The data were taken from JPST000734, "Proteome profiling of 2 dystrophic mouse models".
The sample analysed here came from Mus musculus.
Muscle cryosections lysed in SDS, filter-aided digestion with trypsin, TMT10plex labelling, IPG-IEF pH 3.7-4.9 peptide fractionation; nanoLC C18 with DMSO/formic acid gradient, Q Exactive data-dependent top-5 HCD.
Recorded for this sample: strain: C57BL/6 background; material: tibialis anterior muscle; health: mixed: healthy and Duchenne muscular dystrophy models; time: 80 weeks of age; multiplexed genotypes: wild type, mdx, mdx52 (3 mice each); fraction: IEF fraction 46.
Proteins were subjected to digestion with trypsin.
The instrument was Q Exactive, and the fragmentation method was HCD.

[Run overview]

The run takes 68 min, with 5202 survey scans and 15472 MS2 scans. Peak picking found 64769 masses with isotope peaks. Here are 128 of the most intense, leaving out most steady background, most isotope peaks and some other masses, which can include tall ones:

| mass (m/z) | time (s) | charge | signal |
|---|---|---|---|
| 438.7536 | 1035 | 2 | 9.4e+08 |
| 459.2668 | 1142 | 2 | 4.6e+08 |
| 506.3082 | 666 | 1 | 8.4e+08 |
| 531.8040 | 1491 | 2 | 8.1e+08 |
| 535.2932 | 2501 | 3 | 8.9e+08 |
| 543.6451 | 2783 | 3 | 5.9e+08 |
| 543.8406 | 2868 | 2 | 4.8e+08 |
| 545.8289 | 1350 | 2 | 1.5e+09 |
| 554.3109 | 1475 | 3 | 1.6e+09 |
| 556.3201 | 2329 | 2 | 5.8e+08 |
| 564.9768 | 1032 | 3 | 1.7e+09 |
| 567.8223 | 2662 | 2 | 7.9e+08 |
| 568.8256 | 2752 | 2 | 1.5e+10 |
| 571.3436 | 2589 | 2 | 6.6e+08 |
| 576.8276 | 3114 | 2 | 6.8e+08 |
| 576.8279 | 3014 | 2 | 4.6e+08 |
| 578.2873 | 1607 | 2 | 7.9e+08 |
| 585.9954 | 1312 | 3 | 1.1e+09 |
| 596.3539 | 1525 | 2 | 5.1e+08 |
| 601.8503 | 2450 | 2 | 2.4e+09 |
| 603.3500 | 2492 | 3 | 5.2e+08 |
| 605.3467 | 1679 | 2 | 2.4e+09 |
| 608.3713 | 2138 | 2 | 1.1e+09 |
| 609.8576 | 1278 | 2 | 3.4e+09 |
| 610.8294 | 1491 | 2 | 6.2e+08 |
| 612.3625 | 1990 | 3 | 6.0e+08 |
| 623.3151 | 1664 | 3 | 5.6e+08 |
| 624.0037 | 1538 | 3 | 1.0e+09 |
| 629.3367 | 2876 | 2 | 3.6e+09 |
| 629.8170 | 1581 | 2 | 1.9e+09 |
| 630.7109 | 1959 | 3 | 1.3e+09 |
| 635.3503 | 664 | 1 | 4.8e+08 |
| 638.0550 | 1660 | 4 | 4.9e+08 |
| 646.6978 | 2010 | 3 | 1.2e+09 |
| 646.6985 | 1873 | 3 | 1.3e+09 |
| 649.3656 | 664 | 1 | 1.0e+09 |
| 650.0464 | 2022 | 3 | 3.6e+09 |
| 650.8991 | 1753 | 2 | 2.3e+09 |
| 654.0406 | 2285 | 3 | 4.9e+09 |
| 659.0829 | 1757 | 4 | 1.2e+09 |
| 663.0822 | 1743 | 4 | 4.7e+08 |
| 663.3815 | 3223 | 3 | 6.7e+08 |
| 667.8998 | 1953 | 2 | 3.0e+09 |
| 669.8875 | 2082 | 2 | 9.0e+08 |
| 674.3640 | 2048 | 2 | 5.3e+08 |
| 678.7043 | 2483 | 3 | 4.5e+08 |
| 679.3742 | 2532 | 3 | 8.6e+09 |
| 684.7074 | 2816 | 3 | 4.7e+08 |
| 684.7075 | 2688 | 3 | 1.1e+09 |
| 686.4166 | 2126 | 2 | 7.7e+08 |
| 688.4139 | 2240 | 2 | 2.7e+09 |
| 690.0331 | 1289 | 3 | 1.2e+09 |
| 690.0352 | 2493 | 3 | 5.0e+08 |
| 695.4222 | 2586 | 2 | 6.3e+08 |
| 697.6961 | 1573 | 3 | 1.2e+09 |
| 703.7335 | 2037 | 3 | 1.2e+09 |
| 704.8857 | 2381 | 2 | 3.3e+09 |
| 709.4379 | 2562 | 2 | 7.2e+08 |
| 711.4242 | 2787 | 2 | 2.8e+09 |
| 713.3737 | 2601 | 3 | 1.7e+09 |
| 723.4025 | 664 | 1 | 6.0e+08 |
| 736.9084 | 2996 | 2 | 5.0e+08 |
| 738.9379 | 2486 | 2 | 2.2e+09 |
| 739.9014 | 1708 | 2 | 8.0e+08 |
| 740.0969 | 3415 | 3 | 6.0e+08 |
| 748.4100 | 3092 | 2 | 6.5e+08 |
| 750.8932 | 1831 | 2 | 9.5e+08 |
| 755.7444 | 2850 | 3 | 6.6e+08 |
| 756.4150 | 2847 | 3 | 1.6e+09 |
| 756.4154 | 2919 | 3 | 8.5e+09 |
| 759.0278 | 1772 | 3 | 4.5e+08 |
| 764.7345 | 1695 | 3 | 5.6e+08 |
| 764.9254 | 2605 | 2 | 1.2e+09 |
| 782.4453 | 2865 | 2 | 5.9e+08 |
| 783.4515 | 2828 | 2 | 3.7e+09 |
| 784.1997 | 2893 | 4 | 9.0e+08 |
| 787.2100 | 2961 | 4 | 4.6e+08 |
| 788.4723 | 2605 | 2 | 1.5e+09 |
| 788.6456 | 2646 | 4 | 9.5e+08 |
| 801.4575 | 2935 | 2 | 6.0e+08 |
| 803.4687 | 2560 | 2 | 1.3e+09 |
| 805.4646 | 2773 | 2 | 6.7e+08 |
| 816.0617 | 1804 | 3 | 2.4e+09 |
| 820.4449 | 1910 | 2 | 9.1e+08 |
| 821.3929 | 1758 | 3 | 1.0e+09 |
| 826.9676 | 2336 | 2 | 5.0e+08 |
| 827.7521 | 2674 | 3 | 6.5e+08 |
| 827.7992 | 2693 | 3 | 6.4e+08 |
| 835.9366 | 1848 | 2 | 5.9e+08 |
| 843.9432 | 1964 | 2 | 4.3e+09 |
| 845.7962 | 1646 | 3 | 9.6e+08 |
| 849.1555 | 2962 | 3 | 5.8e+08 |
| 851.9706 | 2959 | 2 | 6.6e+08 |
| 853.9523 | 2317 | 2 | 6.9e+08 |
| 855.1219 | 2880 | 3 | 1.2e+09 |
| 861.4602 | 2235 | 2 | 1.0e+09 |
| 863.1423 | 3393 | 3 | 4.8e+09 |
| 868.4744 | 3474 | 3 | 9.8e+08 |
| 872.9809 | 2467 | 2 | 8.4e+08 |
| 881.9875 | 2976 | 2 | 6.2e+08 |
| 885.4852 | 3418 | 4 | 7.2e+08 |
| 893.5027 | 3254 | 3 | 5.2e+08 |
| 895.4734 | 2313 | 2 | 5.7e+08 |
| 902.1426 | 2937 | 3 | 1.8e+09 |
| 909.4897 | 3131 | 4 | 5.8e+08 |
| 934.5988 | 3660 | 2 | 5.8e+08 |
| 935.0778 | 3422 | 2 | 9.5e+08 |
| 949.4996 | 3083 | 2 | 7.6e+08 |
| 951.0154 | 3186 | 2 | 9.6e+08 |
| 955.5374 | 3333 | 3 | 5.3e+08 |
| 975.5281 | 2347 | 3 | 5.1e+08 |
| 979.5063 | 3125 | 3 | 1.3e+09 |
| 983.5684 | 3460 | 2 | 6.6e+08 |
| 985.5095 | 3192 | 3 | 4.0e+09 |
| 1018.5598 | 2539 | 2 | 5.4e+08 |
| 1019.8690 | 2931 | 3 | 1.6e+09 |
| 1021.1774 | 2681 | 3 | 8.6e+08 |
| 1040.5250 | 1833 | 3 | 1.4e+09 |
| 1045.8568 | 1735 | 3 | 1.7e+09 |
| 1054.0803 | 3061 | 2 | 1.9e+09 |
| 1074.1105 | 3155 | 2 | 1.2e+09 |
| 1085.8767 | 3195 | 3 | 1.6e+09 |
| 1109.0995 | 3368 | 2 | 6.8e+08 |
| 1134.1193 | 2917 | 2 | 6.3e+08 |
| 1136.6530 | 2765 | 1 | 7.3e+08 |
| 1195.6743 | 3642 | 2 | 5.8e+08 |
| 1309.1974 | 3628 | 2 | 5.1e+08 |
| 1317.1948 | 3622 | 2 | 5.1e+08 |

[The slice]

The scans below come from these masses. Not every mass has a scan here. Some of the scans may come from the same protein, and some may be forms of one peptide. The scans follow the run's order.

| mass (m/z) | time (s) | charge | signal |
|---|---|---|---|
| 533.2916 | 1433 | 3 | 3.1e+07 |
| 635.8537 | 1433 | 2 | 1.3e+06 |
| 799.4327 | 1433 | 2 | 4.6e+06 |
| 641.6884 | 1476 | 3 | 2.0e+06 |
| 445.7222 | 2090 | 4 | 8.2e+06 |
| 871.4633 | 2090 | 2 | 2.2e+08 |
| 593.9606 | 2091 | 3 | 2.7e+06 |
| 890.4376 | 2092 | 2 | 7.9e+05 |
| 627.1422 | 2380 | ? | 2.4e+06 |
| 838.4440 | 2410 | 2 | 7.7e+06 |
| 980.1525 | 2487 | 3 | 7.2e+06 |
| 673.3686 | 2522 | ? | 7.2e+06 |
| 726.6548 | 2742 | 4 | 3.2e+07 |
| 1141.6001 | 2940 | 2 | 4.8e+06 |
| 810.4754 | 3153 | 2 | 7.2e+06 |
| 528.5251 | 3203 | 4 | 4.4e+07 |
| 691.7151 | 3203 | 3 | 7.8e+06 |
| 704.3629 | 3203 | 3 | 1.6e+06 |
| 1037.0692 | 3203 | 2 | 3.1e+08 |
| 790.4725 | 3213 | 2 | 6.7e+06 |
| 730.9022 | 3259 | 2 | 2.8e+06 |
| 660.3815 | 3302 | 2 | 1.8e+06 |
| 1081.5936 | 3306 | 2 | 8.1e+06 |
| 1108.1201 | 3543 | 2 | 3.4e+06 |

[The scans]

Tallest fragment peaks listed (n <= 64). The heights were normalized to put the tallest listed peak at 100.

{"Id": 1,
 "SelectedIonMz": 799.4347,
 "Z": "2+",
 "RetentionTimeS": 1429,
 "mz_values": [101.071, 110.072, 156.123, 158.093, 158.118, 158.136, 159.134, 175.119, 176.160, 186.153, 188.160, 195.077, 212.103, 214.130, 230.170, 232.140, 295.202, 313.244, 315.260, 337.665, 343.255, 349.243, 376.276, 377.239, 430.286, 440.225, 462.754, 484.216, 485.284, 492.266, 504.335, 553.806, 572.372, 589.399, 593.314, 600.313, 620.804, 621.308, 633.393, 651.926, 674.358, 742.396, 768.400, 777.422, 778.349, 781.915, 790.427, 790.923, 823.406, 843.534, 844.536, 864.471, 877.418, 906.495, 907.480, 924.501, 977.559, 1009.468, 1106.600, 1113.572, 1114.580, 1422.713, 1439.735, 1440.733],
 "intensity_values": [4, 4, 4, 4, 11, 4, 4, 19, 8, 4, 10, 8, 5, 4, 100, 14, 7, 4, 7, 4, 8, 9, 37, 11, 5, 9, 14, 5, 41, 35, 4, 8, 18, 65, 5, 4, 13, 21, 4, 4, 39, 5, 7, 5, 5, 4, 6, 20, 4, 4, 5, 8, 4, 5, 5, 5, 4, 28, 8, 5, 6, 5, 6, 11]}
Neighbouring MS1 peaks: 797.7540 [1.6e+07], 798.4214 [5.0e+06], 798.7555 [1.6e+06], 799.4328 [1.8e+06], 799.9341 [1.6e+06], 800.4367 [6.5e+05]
Putative IDs:
#1 [+229.1629]-FDETTADGRK[+229.1629]	very high
Interpreted peaks: 230.170 tag ion; 349.243 a1+; 376.276 y1+; 377.239 b1+; 492.266 b2+; 553.806 y8++; 572.372 y3-NH3+; 589.399 y3+; 593.314 a3+; 621.308 b3+; 790.427 p-H2O++; 790.923 p-NH3++; 823.406 b5+; 977.559 y7+; 1009.468 b7+; 1106.600 y8+

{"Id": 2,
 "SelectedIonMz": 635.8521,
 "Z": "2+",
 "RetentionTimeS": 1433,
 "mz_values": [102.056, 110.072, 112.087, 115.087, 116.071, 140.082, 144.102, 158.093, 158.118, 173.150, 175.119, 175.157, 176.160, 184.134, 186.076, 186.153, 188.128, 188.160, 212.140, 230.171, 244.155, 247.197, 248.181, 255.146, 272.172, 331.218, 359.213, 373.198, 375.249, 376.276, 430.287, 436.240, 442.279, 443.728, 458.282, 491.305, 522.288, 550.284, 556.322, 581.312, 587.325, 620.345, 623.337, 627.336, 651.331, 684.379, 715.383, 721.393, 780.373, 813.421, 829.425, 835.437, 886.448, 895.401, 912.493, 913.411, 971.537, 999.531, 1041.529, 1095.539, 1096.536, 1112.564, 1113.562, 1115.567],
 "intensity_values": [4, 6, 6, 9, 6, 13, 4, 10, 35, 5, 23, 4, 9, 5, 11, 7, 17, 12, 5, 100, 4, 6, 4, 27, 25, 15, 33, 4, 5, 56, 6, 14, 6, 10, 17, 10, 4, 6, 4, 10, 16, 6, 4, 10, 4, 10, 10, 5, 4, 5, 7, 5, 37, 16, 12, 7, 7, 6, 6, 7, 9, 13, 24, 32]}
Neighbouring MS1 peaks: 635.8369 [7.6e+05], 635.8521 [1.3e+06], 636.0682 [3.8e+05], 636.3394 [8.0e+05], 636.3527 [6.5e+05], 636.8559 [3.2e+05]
Putative IDs:
#1 [+229.1629]-EVEQNGIPR	very high
Interpreted peaks: 102.056 imm E; 112.087 imm R-NH3; 158.093 y1-NH3+; 175.119 y1+; 230.171 tag ion; 255.146 y2-NH3+; 272.172 y2+; 331.218 a1+; 359.213 b1+; 430.287 a2+; 442.279 y4+; 458.282 b2+; 556.322 y5+; 587.325 b3+; 627.336 p-NH3++; 684.379 y6+; 715.383 b4+; 813.421 y7+; 829.425 b5+; 886.448 b6+; 912.493 y8+; 971.537 a7+; 999.531 b7+

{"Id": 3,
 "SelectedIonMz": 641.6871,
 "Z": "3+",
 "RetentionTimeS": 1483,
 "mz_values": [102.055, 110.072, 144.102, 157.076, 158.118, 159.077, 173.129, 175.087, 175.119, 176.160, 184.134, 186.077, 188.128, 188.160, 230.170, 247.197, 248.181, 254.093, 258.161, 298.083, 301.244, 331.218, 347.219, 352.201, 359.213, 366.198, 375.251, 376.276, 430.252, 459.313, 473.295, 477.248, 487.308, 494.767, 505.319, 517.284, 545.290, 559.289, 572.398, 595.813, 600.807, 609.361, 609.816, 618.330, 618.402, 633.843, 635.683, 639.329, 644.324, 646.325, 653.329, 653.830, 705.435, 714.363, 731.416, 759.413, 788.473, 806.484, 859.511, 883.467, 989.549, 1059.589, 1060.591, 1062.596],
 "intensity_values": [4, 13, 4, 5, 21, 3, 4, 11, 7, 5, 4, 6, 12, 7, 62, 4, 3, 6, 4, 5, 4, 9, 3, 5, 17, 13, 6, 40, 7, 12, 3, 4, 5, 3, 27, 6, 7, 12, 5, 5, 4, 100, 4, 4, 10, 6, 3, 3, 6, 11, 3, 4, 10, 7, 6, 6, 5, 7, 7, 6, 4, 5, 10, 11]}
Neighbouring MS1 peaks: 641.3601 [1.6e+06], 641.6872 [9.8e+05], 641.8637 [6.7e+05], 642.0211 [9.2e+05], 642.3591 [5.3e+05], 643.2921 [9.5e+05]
Putative IDs:
#1 [+229.1629]-ERSEVTGETSLEK[+229.1629]	very high
Interpreted peaks: 102.055 imm E; 230.170 tag ion; 258.161 b2++; 331.218 a1+; 359.213 b1+; 366.198 b4++; 376.276 y1+; 487.308 y2-H2O+; 494.767 b7++; 505.319 y2+; 559.289 b8++; 600.807 b9-H2O++; 609.816 b9++; 618.402 y3+; 635.683 p-H2O+++; 644.324 b10-H2O++; 653.329 b10++; 653.830 b10++ isotope; 705.435 y4+; 714.363 b4-NH3+; 788.473 y5-H2O+; 806.484 y5+

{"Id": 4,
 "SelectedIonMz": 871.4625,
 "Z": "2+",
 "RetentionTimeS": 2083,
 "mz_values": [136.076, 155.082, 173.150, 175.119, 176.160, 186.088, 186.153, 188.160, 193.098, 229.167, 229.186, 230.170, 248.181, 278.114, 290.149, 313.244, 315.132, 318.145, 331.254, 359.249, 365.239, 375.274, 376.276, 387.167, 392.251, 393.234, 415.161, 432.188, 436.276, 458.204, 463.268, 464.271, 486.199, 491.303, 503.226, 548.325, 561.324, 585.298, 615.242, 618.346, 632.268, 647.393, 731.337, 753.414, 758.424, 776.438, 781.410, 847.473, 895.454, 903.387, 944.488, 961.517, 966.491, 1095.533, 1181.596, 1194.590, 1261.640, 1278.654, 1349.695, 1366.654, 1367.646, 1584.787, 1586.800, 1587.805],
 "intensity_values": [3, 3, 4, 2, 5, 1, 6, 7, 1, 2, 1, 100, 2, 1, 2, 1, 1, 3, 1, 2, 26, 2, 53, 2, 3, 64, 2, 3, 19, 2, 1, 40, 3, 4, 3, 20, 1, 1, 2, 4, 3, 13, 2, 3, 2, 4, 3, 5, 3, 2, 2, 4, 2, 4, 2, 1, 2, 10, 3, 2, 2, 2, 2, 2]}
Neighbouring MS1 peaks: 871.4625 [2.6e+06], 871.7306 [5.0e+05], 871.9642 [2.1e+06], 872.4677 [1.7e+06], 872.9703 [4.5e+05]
Putative IDs:
#1 [+229.1629]-YAPGYNAEVGDK[+229.1629]	very high
Interpreted peaks: 136.076 imm Y; 155.082 int(PG); 186.088 int(NA); 230.170 tag ion; 278.114 int(YN); 315.132 int(NAE); 318.145 int(PGY); 359.249 y1-NH3+; 365.239 a1+; 376.276 y1+; 393.234 b1+; 432.188 int(PGYN); 436.276 a2+; 464.271 b2+; 491.303 y2+; 503.226 int(PGYNA); 548.325 y3+; 561.324 b3+; 618.346 b4+; 632.268 int(PGYNAE); 647.393 y4+; 753.414 a5+; 758.424 y5-H2O+; 776.438 y5+; 781.410 b5+; 847.473 y6+; 895.454 b6+; 944.488 y7-NH3+; 961.517 y7+; 966.491 b7+; 1095.533 b8+; 1181.596 y9+; 1278.654 y10+; 1349.695 y11+; 1366.654 b11+

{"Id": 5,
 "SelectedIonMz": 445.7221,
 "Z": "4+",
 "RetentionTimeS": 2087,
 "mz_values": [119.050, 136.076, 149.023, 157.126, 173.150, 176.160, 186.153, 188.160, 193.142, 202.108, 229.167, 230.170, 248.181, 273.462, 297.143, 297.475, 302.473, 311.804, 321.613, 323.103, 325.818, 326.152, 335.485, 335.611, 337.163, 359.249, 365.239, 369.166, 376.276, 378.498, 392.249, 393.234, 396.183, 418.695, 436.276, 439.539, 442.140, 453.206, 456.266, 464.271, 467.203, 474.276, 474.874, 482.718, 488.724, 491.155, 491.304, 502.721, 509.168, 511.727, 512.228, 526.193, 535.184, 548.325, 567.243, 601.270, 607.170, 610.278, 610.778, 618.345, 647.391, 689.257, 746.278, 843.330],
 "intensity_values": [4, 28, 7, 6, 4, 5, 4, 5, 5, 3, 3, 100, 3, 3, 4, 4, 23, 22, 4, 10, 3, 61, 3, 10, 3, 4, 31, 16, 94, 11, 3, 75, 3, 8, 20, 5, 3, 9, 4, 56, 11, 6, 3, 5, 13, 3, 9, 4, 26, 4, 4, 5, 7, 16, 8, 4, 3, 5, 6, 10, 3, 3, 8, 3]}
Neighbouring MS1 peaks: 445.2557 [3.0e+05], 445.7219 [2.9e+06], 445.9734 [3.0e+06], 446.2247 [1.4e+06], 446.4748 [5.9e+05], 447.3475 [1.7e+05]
Against scan 4, this peptide measures about 37.95 Da heavier. Shared peaks include scan 4's b1+, b2+, b4+, y1+, y2+, y3+ and y4+.
Putative IDs:
#1 [+229.1629]-YAPGYNAEVGDK[+229.1629], carrying a calcium ion in place of two protons (+37.947 Da) at an undetermined site	high
Interpreted peaks: 136.076 imm Y; 230.170 tag ion; 359.249 y1-NH3+; 365.239 a1+; 376.276 y1+; 393.234 b1+; 436.276 a2+; 464.271 b2+; 474.276 y2-NH3+; 491.304 y2+; 548.325 y3+; 601.270 y9-H2O++; 610.278 y9++; 610.778 y9++ isotope; 618.345 b4+; 647.391 y4+

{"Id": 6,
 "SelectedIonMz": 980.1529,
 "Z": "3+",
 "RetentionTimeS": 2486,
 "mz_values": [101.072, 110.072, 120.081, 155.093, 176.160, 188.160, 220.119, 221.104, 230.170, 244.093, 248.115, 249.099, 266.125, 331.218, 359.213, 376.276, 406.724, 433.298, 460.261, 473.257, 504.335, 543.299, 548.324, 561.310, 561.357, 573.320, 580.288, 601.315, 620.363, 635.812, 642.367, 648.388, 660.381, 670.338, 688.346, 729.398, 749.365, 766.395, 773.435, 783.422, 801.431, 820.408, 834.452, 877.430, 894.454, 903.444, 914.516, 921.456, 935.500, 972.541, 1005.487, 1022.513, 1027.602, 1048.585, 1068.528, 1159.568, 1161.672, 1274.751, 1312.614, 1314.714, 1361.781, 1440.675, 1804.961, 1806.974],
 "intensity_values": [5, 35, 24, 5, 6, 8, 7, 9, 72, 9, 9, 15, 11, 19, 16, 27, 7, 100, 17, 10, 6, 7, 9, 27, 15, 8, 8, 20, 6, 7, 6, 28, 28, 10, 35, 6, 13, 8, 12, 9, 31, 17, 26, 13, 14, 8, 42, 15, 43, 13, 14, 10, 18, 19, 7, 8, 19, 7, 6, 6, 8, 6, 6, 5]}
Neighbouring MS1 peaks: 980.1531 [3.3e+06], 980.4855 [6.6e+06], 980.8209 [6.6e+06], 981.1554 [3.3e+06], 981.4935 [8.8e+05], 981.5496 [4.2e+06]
Putative IDs:
#1 [+229.1629]-TETVC[+57.0215]TFQDGALVQHQQW[+31.9898]DGK[+229.1629]	high
Interpreted peaks: 101.072 imm Q; 110.072 imm H; 120.081 imm F; 230.170 tag ion; 244.093 int(QD); 266.125 int(QH); 331.218 b1+; 376.276 y1+; 433.298 y2+; 460.261 b2+; 543.299 b3-H2O+; 548.324 y3+; 561.310 b3+; 580.288 y7++; 642.367 b4-H2O+; 660.381 b4+; 749.365 y4-NH3+; 766.395 y4+; 820.408 b5+; 877.430 y5-NH3+; 894.454 y5+; 903.444 b6-H2O+; 921.456 b6+; 1005.487 y6-NH3+; 1022.513 y6+; 1068.528 b7+; 1159.568 y7+

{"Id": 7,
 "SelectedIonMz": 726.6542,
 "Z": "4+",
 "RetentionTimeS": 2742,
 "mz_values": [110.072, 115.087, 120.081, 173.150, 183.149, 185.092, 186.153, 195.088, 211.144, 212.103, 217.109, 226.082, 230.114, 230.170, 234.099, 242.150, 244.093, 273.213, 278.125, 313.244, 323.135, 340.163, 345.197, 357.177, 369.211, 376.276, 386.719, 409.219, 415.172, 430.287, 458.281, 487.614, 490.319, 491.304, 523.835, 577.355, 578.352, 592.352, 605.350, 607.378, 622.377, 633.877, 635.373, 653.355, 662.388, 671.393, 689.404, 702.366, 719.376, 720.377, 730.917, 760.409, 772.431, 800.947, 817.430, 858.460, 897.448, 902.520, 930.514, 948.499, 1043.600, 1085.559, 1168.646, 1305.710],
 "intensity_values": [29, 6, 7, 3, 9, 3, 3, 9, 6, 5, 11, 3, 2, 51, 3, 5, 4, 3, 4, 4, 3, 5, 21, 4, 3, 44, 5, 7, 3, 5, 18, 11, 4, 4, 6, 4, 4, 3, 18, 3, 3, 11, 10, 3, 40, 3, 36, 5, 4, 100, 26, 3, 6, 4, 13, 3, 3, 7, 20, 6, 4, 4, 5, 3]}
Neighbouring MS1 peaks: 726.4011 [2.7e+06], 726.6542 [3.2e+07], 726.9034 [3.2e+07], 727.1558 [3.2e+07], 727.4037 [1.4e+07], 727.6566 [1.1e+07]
Putative IDs:
#1 [+229.1629]-DLFDPIIQ[+0.9840]DRHGGYK[+229.1629]PTDK[+229.1629]	moderate
#2 [+229.1629]-DLFDPIIQDRHGGYK[+229.1629]PTDK[+229.1629] at M+1	very low
Deamidation and a 13C precursor both add about 1 Da.
Interpreted peaks (first sequence): 110.072 imm H; 120.081 imm F; 183.149 int(PI-CO); 195.088 int(HG); 211.144 int(PI); 230.170 tag ion; 345.197 b1+; 376.276 y1+; 415.172 int(HGGY); 430.287 a2+; 458.281 b2+; 487.614 y9+++; 491.304 y2+; 523.835 y5++; 577.355 a3+; 578.352 int(GYK[+229.1629]); 592.352 y3+; 605.350 b3+; 633.877 y7++; 635.373 int(GGYK[+229.1629]); 662.388 y8++; 671.393 y4-H2O+; 689.404 y4+; 702.366 b4-H2O+; 720.377 b4+; 730.917 y9++; 817.430 b5+; 902.520 a6+; 930.514 b6+; 1043.600 b7+

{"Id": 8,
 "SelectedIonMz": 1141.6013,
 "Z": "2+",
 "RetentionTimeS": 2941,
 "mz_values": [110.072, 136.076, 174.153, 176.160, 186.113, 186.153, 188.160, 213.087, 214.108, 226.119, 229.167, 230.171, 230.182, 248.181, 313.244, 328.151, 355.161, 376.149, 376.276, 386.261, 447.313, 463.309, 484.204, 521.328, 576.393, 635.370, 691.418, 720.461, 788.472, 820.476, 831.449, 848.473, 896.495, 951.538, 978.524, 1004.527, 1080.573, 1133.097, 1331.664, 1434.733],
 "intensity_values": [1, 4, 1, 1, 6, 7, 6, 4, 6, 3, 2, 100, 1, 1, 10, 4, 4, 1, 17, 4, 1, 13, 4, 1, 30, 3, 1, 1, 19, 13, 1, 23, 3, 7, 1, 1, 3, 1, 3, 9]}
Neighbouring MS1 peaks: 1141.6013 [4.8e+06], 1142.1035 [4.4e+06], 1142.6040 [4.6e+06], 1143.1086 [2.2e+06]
Putative IDs:
#1 [+229.1629]-LNYK[+100.0160]PQEEYPDLSK[+229.1629]	high
Interpreted peaks: 136.076 imm Y; 213.087 int(PD); 226.119 int(PQ); 230.171 tag ion; 355.161 int(PQE); 376.149 int(YPD); 376.276 y1+; 463.309 y2+; 484.204 int(PQEE); 576.393 y3+; 691.418 y4+; 788.472 y5+; 820.476 a4+; 831.449 b4-NH3+; 848.473 b4+; 951.538 y6+; 1080.573 y7+; 1133.097 p-NH3++; 1331.664 b8+; 1434.733 y10+

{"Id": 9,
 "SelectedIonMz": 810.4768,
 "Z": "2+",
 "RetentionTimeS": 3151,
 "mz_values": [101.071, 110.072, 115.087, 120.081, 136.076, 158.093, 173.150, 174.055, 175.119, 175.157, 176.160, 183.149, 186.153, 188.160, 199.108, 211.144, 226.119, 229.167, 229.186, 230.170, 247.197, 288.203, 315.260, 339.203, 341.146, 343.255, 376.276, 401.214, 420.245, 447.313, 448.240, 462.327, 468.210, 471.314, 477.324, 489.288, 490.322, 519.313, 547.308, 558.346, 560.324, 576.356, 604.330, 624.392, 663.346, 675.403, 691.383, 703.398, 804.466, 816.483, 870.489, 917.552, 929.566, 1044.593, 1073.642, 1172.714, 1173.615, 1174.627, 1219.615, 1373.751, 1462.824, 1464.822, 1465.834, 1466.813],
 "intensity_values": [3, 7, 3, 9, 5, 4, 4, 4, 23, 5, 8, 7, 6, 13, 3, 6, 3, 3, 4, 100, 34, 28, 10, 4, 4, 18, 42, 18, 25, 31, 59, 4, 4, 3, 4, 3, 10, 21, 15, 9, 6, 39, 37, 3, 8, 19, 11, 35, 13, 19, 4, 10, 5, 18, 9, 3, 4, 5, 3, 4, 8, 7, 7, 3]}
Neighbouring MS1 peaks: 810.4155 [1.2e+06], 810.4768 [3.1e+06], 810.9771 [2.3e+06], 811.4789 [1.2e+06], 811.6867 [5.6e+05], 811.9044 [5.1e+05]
Putative IDs:
#1 [+229.1629]-W[+31.9898]VGVILDEAK[+229.1629]	high
Interpreted peaks: 230.170 tag ion; 376.276 y1+; 420.245 a1+; 447.313 y2+; 448.240 b1+; 519.313 a2+; 547.308 b2+; 558.346 y3-H2O+; 576.356 y3+; 604.330 b3+; 675.403 a4+; 691.383 y4+; 703.398 b4+; 804.466 y5+; 816.483 b5+; 917.552 y6+; 929.566 b6+; 1044.593 b7+; 1073.642 y8+; 1172.714 y9+

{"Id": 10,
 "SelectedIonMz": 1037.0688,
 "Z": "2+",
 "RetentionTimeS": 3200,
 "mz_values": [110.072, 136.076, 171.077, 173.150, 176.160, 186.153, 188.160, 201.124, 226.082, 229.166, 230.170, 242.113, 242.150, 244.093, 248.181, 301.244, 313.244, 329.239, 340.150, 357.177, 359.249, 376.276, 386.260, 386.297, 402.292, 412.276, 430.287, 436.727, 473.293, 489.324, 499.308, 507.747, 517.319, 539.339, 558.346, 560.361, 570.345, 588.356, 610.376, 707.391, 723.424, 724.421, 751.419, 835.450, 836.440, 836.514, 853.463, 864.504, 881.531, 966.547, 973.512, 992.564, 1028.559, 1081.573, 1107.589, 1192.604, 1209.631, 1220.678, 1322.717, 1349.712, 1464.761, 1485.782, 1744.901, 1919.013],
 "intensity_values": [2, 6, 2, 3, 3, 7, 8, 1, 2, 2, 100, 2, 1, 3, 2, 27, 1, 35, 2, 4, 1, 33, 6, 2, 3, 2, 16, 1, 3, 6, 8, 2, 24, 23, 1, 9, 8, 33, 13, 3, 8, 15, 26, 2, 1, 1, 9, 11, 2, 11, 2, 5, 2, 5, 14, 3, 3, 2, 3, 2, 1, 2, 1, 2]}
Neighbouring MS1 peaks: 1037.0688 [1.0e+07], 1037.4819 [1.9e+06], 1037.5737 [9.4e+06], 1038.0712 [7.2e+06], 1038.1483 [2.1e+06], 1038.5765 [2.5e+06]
Putative IDs:
#1 [+229.1629]-VTSAYLQDIENAYK[+229.1629]	very high
Interpreted peaks: 136.076 imm Y; 230.170 tag ion; 242.150 int(LQ); 244.093 int(QD); 301.244 a1+; 329.239 b1+; 357.177 int(LQD); 359.249 y1-NH3+; 376.276 y1+; 402.292 a2+; 412.276 b2-H2O+; 430.287 b2+; 489.324 a3+; 499.308 b3-H2O+; 517.319 b3+; 539.339 y2+; 560.361 a4+; 570.345 b4-H2O+; 588.356 b4+; 610.376 y3+; 707.391 y4-NH3+; 723.424 a5+; 724.421 y4+; 751.419 b5+; 835.450 y5-H2O+; 836.440 y5-NH3+; 836.514 a6+; 853.463 y5+; 864.504 b6+; 966.547 y6+; 992.564 b7+; 1028.559 p-NH3++; 1081.573 y7+; 1107.589 b8+; 1192.604 y8-NH3+; 1209.631 y8+; 1220.678 b9+; 1322.717 y9+; 1349.712 b10+; 1485.782 y10+; 1744.901 y13+

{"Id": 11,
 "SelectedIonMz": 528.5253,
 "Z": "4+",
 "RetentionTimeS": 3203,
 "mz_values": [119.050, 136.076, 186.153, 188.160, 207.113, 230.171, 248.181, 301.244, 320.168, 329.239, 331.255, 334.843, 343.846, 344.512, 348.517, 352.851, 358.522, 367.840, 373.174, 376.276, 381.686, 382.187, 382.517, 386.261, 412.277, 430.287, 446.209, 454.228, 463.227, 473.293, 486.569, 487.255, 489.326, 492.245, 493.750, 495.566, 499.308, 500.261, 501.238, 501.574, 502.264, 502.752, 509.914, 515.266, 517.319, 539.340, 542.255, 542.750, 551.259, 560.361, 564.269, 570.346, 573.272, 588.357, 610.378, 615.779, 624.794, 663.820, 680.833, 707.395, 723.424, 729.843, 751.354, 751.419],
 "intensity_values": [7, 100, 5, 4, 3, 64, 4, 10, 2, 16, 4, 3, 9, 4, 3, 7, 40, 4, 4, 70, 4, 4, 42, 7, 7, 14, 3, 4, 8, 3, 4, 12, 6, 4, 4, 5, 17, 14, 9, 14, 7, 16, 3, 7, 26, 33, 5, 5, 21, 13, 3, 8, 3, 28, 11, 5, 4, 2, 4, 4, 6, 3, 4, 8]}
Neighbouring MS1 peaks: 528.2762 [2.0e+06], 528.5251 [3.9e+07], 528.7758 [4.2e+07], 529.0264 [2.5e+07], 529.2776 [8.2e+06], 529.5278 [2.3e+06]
Compared with scan 10, the neutral mass is about 37.95 Da heavier. The peaks in common include scan 10's b1+, b2+, b3+, b4+, b5+, y1+, y2+ and y3+.
Putative IDs:
#1 [+229.1629]-VTSAYLQDIENAYK[+229.1629] + a calcium ion in place of two protons (+37.947 Da) (site open)	high
Interpreted peaks: 136.076 imm Y; 230.171 tag ion; 301.244 a1+; 329.239 b1+; 376.276 y1+; 412.277 b2-H2O+; 430.287 b2+; 446.209 y5++; 489.326 a3+; 493.750 y6-H2O++; 499.308 b3-H2O+; 502.752 y6++; 517.319 b3+; 539.340 y2+; 551.259 y7-H2O++; 560.361 a4+; 570.346 b4-H2O+; 588.357 b4+; 610.378 y3+; 615.779 y8-NH3++; 680.833 y9++; 707.395 y4-NH3+; 723.424 a5+; 751.419 b5+

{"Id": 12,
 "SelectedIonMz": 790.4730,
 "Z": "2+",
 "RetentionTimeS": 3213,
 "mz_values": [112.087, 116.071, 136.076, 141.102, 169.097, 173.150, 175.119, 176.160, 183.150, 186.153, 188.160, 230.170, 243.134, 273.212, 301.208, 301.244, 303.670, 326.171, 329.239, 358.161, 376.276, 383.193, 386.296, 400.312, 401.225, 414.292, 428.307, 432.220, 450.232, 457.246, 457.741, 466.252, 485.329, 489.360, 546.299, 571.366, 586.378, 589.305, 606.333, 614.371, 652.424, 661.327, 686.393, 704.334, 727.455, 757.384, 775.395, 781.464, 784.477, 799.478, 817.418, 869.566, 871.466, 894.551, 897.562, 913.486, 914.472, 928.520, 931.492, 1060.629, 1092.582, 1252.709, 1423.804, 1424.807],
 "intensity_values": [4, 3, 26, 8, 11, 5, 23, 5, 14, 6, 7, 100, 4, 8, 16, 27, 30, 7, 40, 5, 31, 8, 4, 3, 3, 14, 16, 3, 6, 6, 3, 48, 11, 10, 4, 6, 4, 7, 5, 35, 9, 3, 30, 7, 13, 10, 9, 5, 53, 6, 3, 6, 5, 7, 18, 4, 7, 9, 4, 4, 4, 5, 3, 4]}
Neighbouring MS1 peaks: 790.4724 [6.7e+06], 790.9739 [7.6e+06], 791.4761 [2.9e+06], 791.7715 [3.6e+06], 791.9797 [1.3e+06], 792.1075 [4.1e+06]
Putative IDs:
#1 [+229.1629]-VVE[+14.0157]DIEYLK[+229.1629]	high
Interpreted peaks: 136.076 imm Y; 230.170 tag ion; 301.244 a1+; 329.239 b1+; 358.161 int(VE[+14.0157]D); 376.276 y1+; 400.312 a2+; 428.307 b2+; 489.360 y2+; 571.366 b3+; 652.424 y3+; 686.393 b4+; 781.464 y4+; 799.478 b5+; 894.551 y5+; 928.520 b6+

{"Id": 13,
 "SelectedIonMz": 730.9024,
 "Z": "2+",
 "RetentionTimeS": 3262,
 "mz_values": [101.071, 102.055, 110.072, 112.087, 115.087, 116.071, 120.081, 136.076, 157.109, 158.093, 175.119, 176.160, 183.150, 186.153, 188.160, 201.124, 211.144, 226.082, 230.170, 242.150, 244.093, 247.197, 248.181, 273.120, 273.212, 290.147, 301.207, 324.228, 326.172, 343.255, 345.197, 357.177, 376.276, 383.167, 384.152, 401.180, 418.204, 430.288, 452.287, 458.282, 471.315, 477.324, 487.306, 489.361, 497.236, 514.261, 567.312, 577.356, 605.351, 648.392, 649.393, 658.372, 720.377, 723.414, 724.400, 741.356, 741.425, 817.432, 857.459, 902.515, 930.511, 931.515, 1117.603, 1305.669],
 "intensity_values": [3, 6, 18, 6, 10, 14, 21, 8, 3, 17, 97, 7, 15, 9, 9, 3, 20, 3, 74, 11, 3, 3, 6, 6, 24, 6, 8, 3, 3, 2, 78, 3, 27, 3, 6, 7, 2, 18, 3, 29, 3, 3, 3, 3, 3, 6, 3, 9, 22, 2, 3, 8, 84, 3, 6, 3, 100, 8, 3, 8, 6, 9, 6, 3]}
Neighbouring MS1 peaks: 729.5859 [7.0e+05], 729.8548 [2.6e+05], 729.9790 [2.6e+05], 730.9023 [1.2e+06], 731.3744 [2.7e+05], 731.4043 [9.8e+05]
Putative IDs:
#1 [+229.1629]-DLFDPIIQDR	very high
Interpreted peaks: 101.071 imm Q; 112.087 imm R-NH3; 120.081 imm F; 157.109 y1-H2O+; 158.093 y1-NH3+; 175.119 y1+; 183.150 int(PI-CO); 211.144 int(PI); 230.170 tag ion; 242.150 int(IQ); 244.093 int(QD); 273.120 y2-NH3+; 290.147 y2+; 324.228 int(PII); 326.172 int(DPI); 345.197 b1+; 357.177 int(IQD); 401.180 y3-NH3+; 418.204 y3+; 430.288 a2+; 452.287 int(PIIQ); 458.282 b2+; 514.261 y4-NH3+; 567.312 int(PIIQD); 577.356 a3+; 605.351 b3+; 720.377 b4+; 723.414 y6-H2O+; 724.400 y6-NH3+; 741.425 y6+; 817.432 b5+; 902.515 a6+; 930.511 b6+

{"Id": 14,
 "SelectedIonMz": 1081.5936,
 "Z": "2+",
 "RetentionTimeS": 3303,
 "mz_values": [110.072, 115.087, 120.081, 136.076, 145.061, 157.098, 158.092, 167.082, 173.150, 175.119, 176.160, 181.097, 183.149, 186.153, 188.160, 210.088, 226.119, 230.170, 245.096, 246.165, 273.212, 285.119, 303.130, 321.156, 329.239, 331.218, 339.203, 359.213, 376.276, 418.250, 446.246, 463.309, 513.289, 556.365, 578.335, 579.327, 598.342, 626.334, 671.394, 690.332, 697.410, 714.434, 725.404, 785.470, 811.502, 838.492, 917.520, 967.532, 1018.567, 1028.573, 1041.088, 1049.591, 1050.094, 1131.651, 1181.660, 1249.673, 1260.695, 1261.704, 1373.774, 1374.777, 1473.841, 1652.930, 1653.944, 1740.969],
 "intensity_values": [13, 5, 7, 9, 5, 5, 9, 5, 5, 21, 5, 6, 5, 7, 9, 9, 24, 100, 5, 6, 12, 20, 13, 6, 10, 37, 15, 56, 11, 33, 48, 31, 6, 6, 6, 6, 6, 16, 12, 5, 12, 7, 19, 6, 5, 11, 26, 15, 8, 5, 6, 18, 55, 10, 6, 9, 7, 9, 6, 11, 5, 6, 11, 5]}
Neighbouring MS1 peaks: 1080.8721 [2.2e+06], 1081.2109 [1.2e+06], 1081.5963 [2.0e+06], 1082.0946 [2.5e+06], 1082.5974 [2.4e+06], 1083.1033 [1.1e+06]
Putative IDs:
#1 [+229.1629]-ESPM[+15.9949]VLELTPQIIQYR	very high
Interpreted peaks: 136.076 imm Y; 158.092 y1-NH3+; 175.119 y1+; 230.170 tag ion; 321.156 y2-NH3+; 331.218 a1+; 339.203 int(PQI); 359.213 b1+; 418.250 a2+; 446.246 b2+; 579.327 y4+; 626.334 b4-CH4SO+; 690.332 b4+; 725.404 b5-CH4SO+; 838.492 b6-CH4SO+; 917.520 y7+; 967.532 b7-CH4SO+; 1018.567 y8+; 1049.591 p-CH4SO++; 1131.651 y9+; 1181.660 b9-CH4SO+; 1260.695 y10+; 1261.704 y10+ isotope; 1373.774 y11+; 1652.930 y14-CH4SO+; 1653.944 y14-CH4SO+ isotope

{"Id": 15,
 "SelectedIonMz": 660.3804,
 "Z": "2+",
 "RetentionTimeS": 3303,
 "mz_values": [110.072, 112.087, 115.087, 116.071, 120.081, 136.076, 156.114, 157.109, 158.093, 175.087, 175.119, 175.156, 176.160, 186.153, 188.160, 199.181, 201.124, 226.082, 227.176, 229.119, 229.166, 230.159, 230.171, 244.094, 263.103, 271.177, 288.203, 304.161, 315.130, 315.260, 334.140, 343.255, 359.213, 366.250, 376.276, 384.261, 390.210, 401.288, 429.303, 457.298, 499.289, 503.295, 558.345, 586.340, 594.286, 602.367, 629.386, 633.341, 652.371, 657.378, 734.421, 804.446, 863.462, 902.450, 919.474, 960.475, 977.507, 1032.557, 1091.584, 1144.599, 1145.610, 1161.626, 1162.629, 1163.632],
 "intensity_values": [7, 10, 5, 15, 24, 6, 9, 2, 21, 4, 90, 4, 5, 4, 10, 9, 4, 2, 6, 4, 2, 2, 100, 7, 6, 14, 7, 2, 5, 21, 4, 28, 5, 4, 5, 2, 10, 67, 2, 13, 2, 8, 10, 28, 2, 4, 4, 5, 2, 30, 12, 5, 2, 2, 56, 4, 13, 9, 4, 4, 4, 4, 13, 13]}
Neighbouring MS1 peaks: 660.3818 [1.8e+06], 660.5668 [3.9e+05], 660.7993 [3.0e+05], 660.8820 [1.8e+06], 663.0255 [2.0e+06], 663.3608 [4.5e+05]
Putative IDs:
#1 [+229.1629]-INEAFDLLR	very high
Interpreted peaks: 112.087 imm R-NH3; 120.081 imm F; 157.109 y1-H2O+; 158.093 y1-NH3+; 175.119 y1+; 199.181 int(LL-CO); 201.124 int(DL-CO); 226.082 int(NE-H2O); 227.176 int(LL); 229.119 int(DL); 230.171 tag ion; 244.094 int(NE); 263.103 int(FD); 271.177 y2-NH3+; 288.203 y2+; 315.130 int(NEA); 315.260 a1+; 334.140 int(AFD); 343.255 b1+; 384.261 y3-NH3+; 401.288 y3+; 429.303 a2+; 457.298 b2+; 499.289 y4-NH3+; 558.345 a3+; 586.340 b3+; 629.386 a4+; 657.378 b4+; 734.421 y6+; 804.446 b5+; 863.462 y7+; 902.450 b6-NH3+; 919.474 b6+; 960.475 y8-NH3+; 977.507 y8+; 1032.557 b7+

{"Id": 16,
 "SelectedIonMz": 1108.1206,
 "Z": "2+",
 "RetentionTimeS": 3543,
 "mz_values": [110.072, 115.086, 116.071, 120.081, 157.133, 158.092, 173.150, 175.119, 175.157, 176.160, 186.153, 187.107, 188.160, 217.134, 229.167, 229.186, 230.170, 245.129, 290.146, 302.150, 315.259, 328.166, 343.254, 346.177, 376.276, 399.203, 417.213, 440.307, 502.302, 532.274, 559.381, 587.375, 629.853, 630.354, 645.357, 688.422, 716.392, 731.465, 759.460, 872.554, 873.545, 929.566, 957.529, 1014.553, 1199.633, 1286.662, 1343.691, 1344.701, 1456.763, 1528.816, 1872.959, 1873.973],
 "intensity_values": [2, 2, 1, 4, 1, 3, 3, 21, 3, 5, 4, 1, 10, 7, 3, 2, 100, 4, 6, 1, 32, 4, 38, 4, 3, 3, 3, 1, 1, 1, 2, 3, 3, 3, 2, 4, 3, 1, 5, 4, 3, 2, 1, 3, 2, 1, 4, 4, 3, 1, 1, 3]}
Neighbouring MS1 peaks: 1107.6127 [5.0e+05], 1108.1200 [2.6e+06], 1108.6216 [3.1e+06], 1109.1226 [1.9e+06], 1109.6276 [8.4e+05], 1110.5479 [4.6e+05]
Putative IDs:
#1 [+229.1629]-LPFTALGSGQGAAVALLEDR	very high
Interpreted peaks: 120.081 imm F; 158.092 y1-NH3+; 175.119 y1+; 217.134 int(PF-CO); 230.170 tag ion; 245.129 int(PF); 290.146 y2+; 315.259 a1+; 328.166 int(PFT-H2O); 343.254 b1+; 346.177 int(PFT); 417.213 int(PFTA); 440.307 b2+; 532.274 y4+; 559.381 a3+; 587.375 b3+; 645.357 y5+; 688.422 b4+; 716.392 y6+; 731.465 a5+; 759.460 b5+; 872.554 b6+; 929.566 b7+; 957.529 y9+; 1014.553 y10+; 1199.633 y12+; 1286.662 y13+; 1343.691 y14+; 1344.701 y14+ isotope; 1456.763 y15+; 1872.959 y19+

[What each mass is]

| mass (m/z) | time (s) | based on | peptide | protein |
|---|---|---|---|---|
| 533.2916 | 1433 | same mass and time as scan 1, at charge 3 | [+229.1629]-FDETTADGRK[+229.1629] | Fabp5 |
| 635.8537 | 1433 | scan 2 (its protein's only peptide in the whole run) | [+229.1629]-EVEQNGIPR | Tmcc1 (rests on one peptide) |
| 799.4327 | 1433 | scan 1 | [+229.1629]-FDETTADGRK[+229.1629] | Fabp5 |
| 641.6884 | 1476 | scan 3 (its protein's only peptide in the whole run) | [+229.1629]-ERSEVTGETSLEK[+229.1629] | Ifi204 (or a close relative) (rests on one peptide) |
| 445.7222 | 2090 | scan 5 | [+229.1629]-YAPGYNAEVGDK[+229.1629] + a calcium ion in place of two protons (+37.947 Da) (site open) | Ndufa10 |
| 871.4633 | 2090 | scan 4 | [+229.1629]-YAPGYNAEVGDK[+229.1629] | Ndufa10 |
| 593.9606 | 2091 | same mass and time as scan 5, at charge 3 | [+229.1629]-YAPGYNAEVGDK[+229.1629] and a calcium ion in place of two protons (+37.947 Da), position not fixed by the fragments | Ndufa10 |
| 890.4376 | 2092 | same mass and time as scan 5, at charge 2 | [+229.1629]-YAPGYNAEVGDK[+229.1629] plus a calcium ion in place of two protons (+37.947 Da), site not determined | Ndufa10 |
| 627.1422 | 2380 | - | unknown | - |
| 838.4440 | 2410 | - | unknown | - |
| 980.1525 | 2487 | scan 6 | [+229.1629]-TETVC[+57.0215]TFQDGALVQHQQW[+31.9898]DGK[+229.1629] | Fabp5 |
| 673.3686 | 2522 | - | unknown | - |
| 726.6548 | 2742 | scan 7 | [+229.1629]-DLFDPIIQ[+0.9840]DRHGGYK[+229.1629]PTDK[+229.1629] (uncertain) | Ckm |
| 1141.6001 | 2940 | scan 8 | [+229.1629]-LNYK[+100.0160]PQEEYPDLSK[+229.1629] | Ckm |
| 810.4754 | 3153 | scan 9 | [+229.1629]-W[+31.9898]VGVILDEAK[+229.1629] | Dctn1 |
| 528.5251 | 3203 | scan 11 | [+229.1629]-VTSAYLQDIENAYK[+229.1629] and a calcium ion in place of two protons (+37.947 Da), position not fixed by the fragments | Ndufa10 |
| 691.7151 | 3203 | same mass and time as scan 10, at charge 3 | [+229.1629]-VTSAYLQDIENAYK[+229.1629] | Ndufa10 |
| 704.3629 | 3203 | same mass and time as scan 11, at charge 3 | [+229.1629]-VTSAYLQDIENAYK[+229.1629] with a calcium ion in place of two protons (+37.947 Da) (unlocalised) | Ndufa10 |
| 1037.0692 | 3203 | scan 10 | [+229.1629]-VTSAYLQDIENAYK[+229.1629] | Ndufa10 |
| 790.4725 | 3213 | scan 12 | [+229.1629]-VVE[+14.0157]DIEYLK[+229.1629] | Ndufa10 |
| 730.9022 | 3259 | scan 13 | [+229.1629]-DLFDPIIQDR | Ckm |
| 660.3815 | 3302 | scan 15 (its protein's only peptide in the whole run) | [+229.1629]-INEAFDLLR | Adh1 (rests on one peptide) |
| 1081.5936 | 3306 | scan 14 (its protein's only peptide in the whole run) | [+229.1629]-ESPM[+15.9949]VLELTPQIIQYR | Mterf2 (rests on one peptide) |
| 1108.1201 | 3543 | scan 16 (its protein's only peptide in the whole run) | [+229.1629]-LPFTALGSGQGAAVALLEDR | Psmb10 (rests on one peptide) |

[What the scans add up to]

- Scans 1 and 6: 2 peptides of Fatty acid-binding protein 5 (Fabp5, Q05816). These scans cover residues 73-103 of its 135 residues.
- Scans 4, 5, 10, 11 and 12: 3 peptides of NADH dehydrogenase [ubiquinone] 1 alpha subcomplex subunit 10, mitochondrial (Ndufa10, Q99LC3). These scans cover residues 229-242, 269-277 and 339-350 of its 355 residues.
- Scans 7, 8 and 13: 3 peptides of Creatine kinase M-type (Ckm, P07310). These scans cover residues 12-25 and 87-105 of its 381 residues.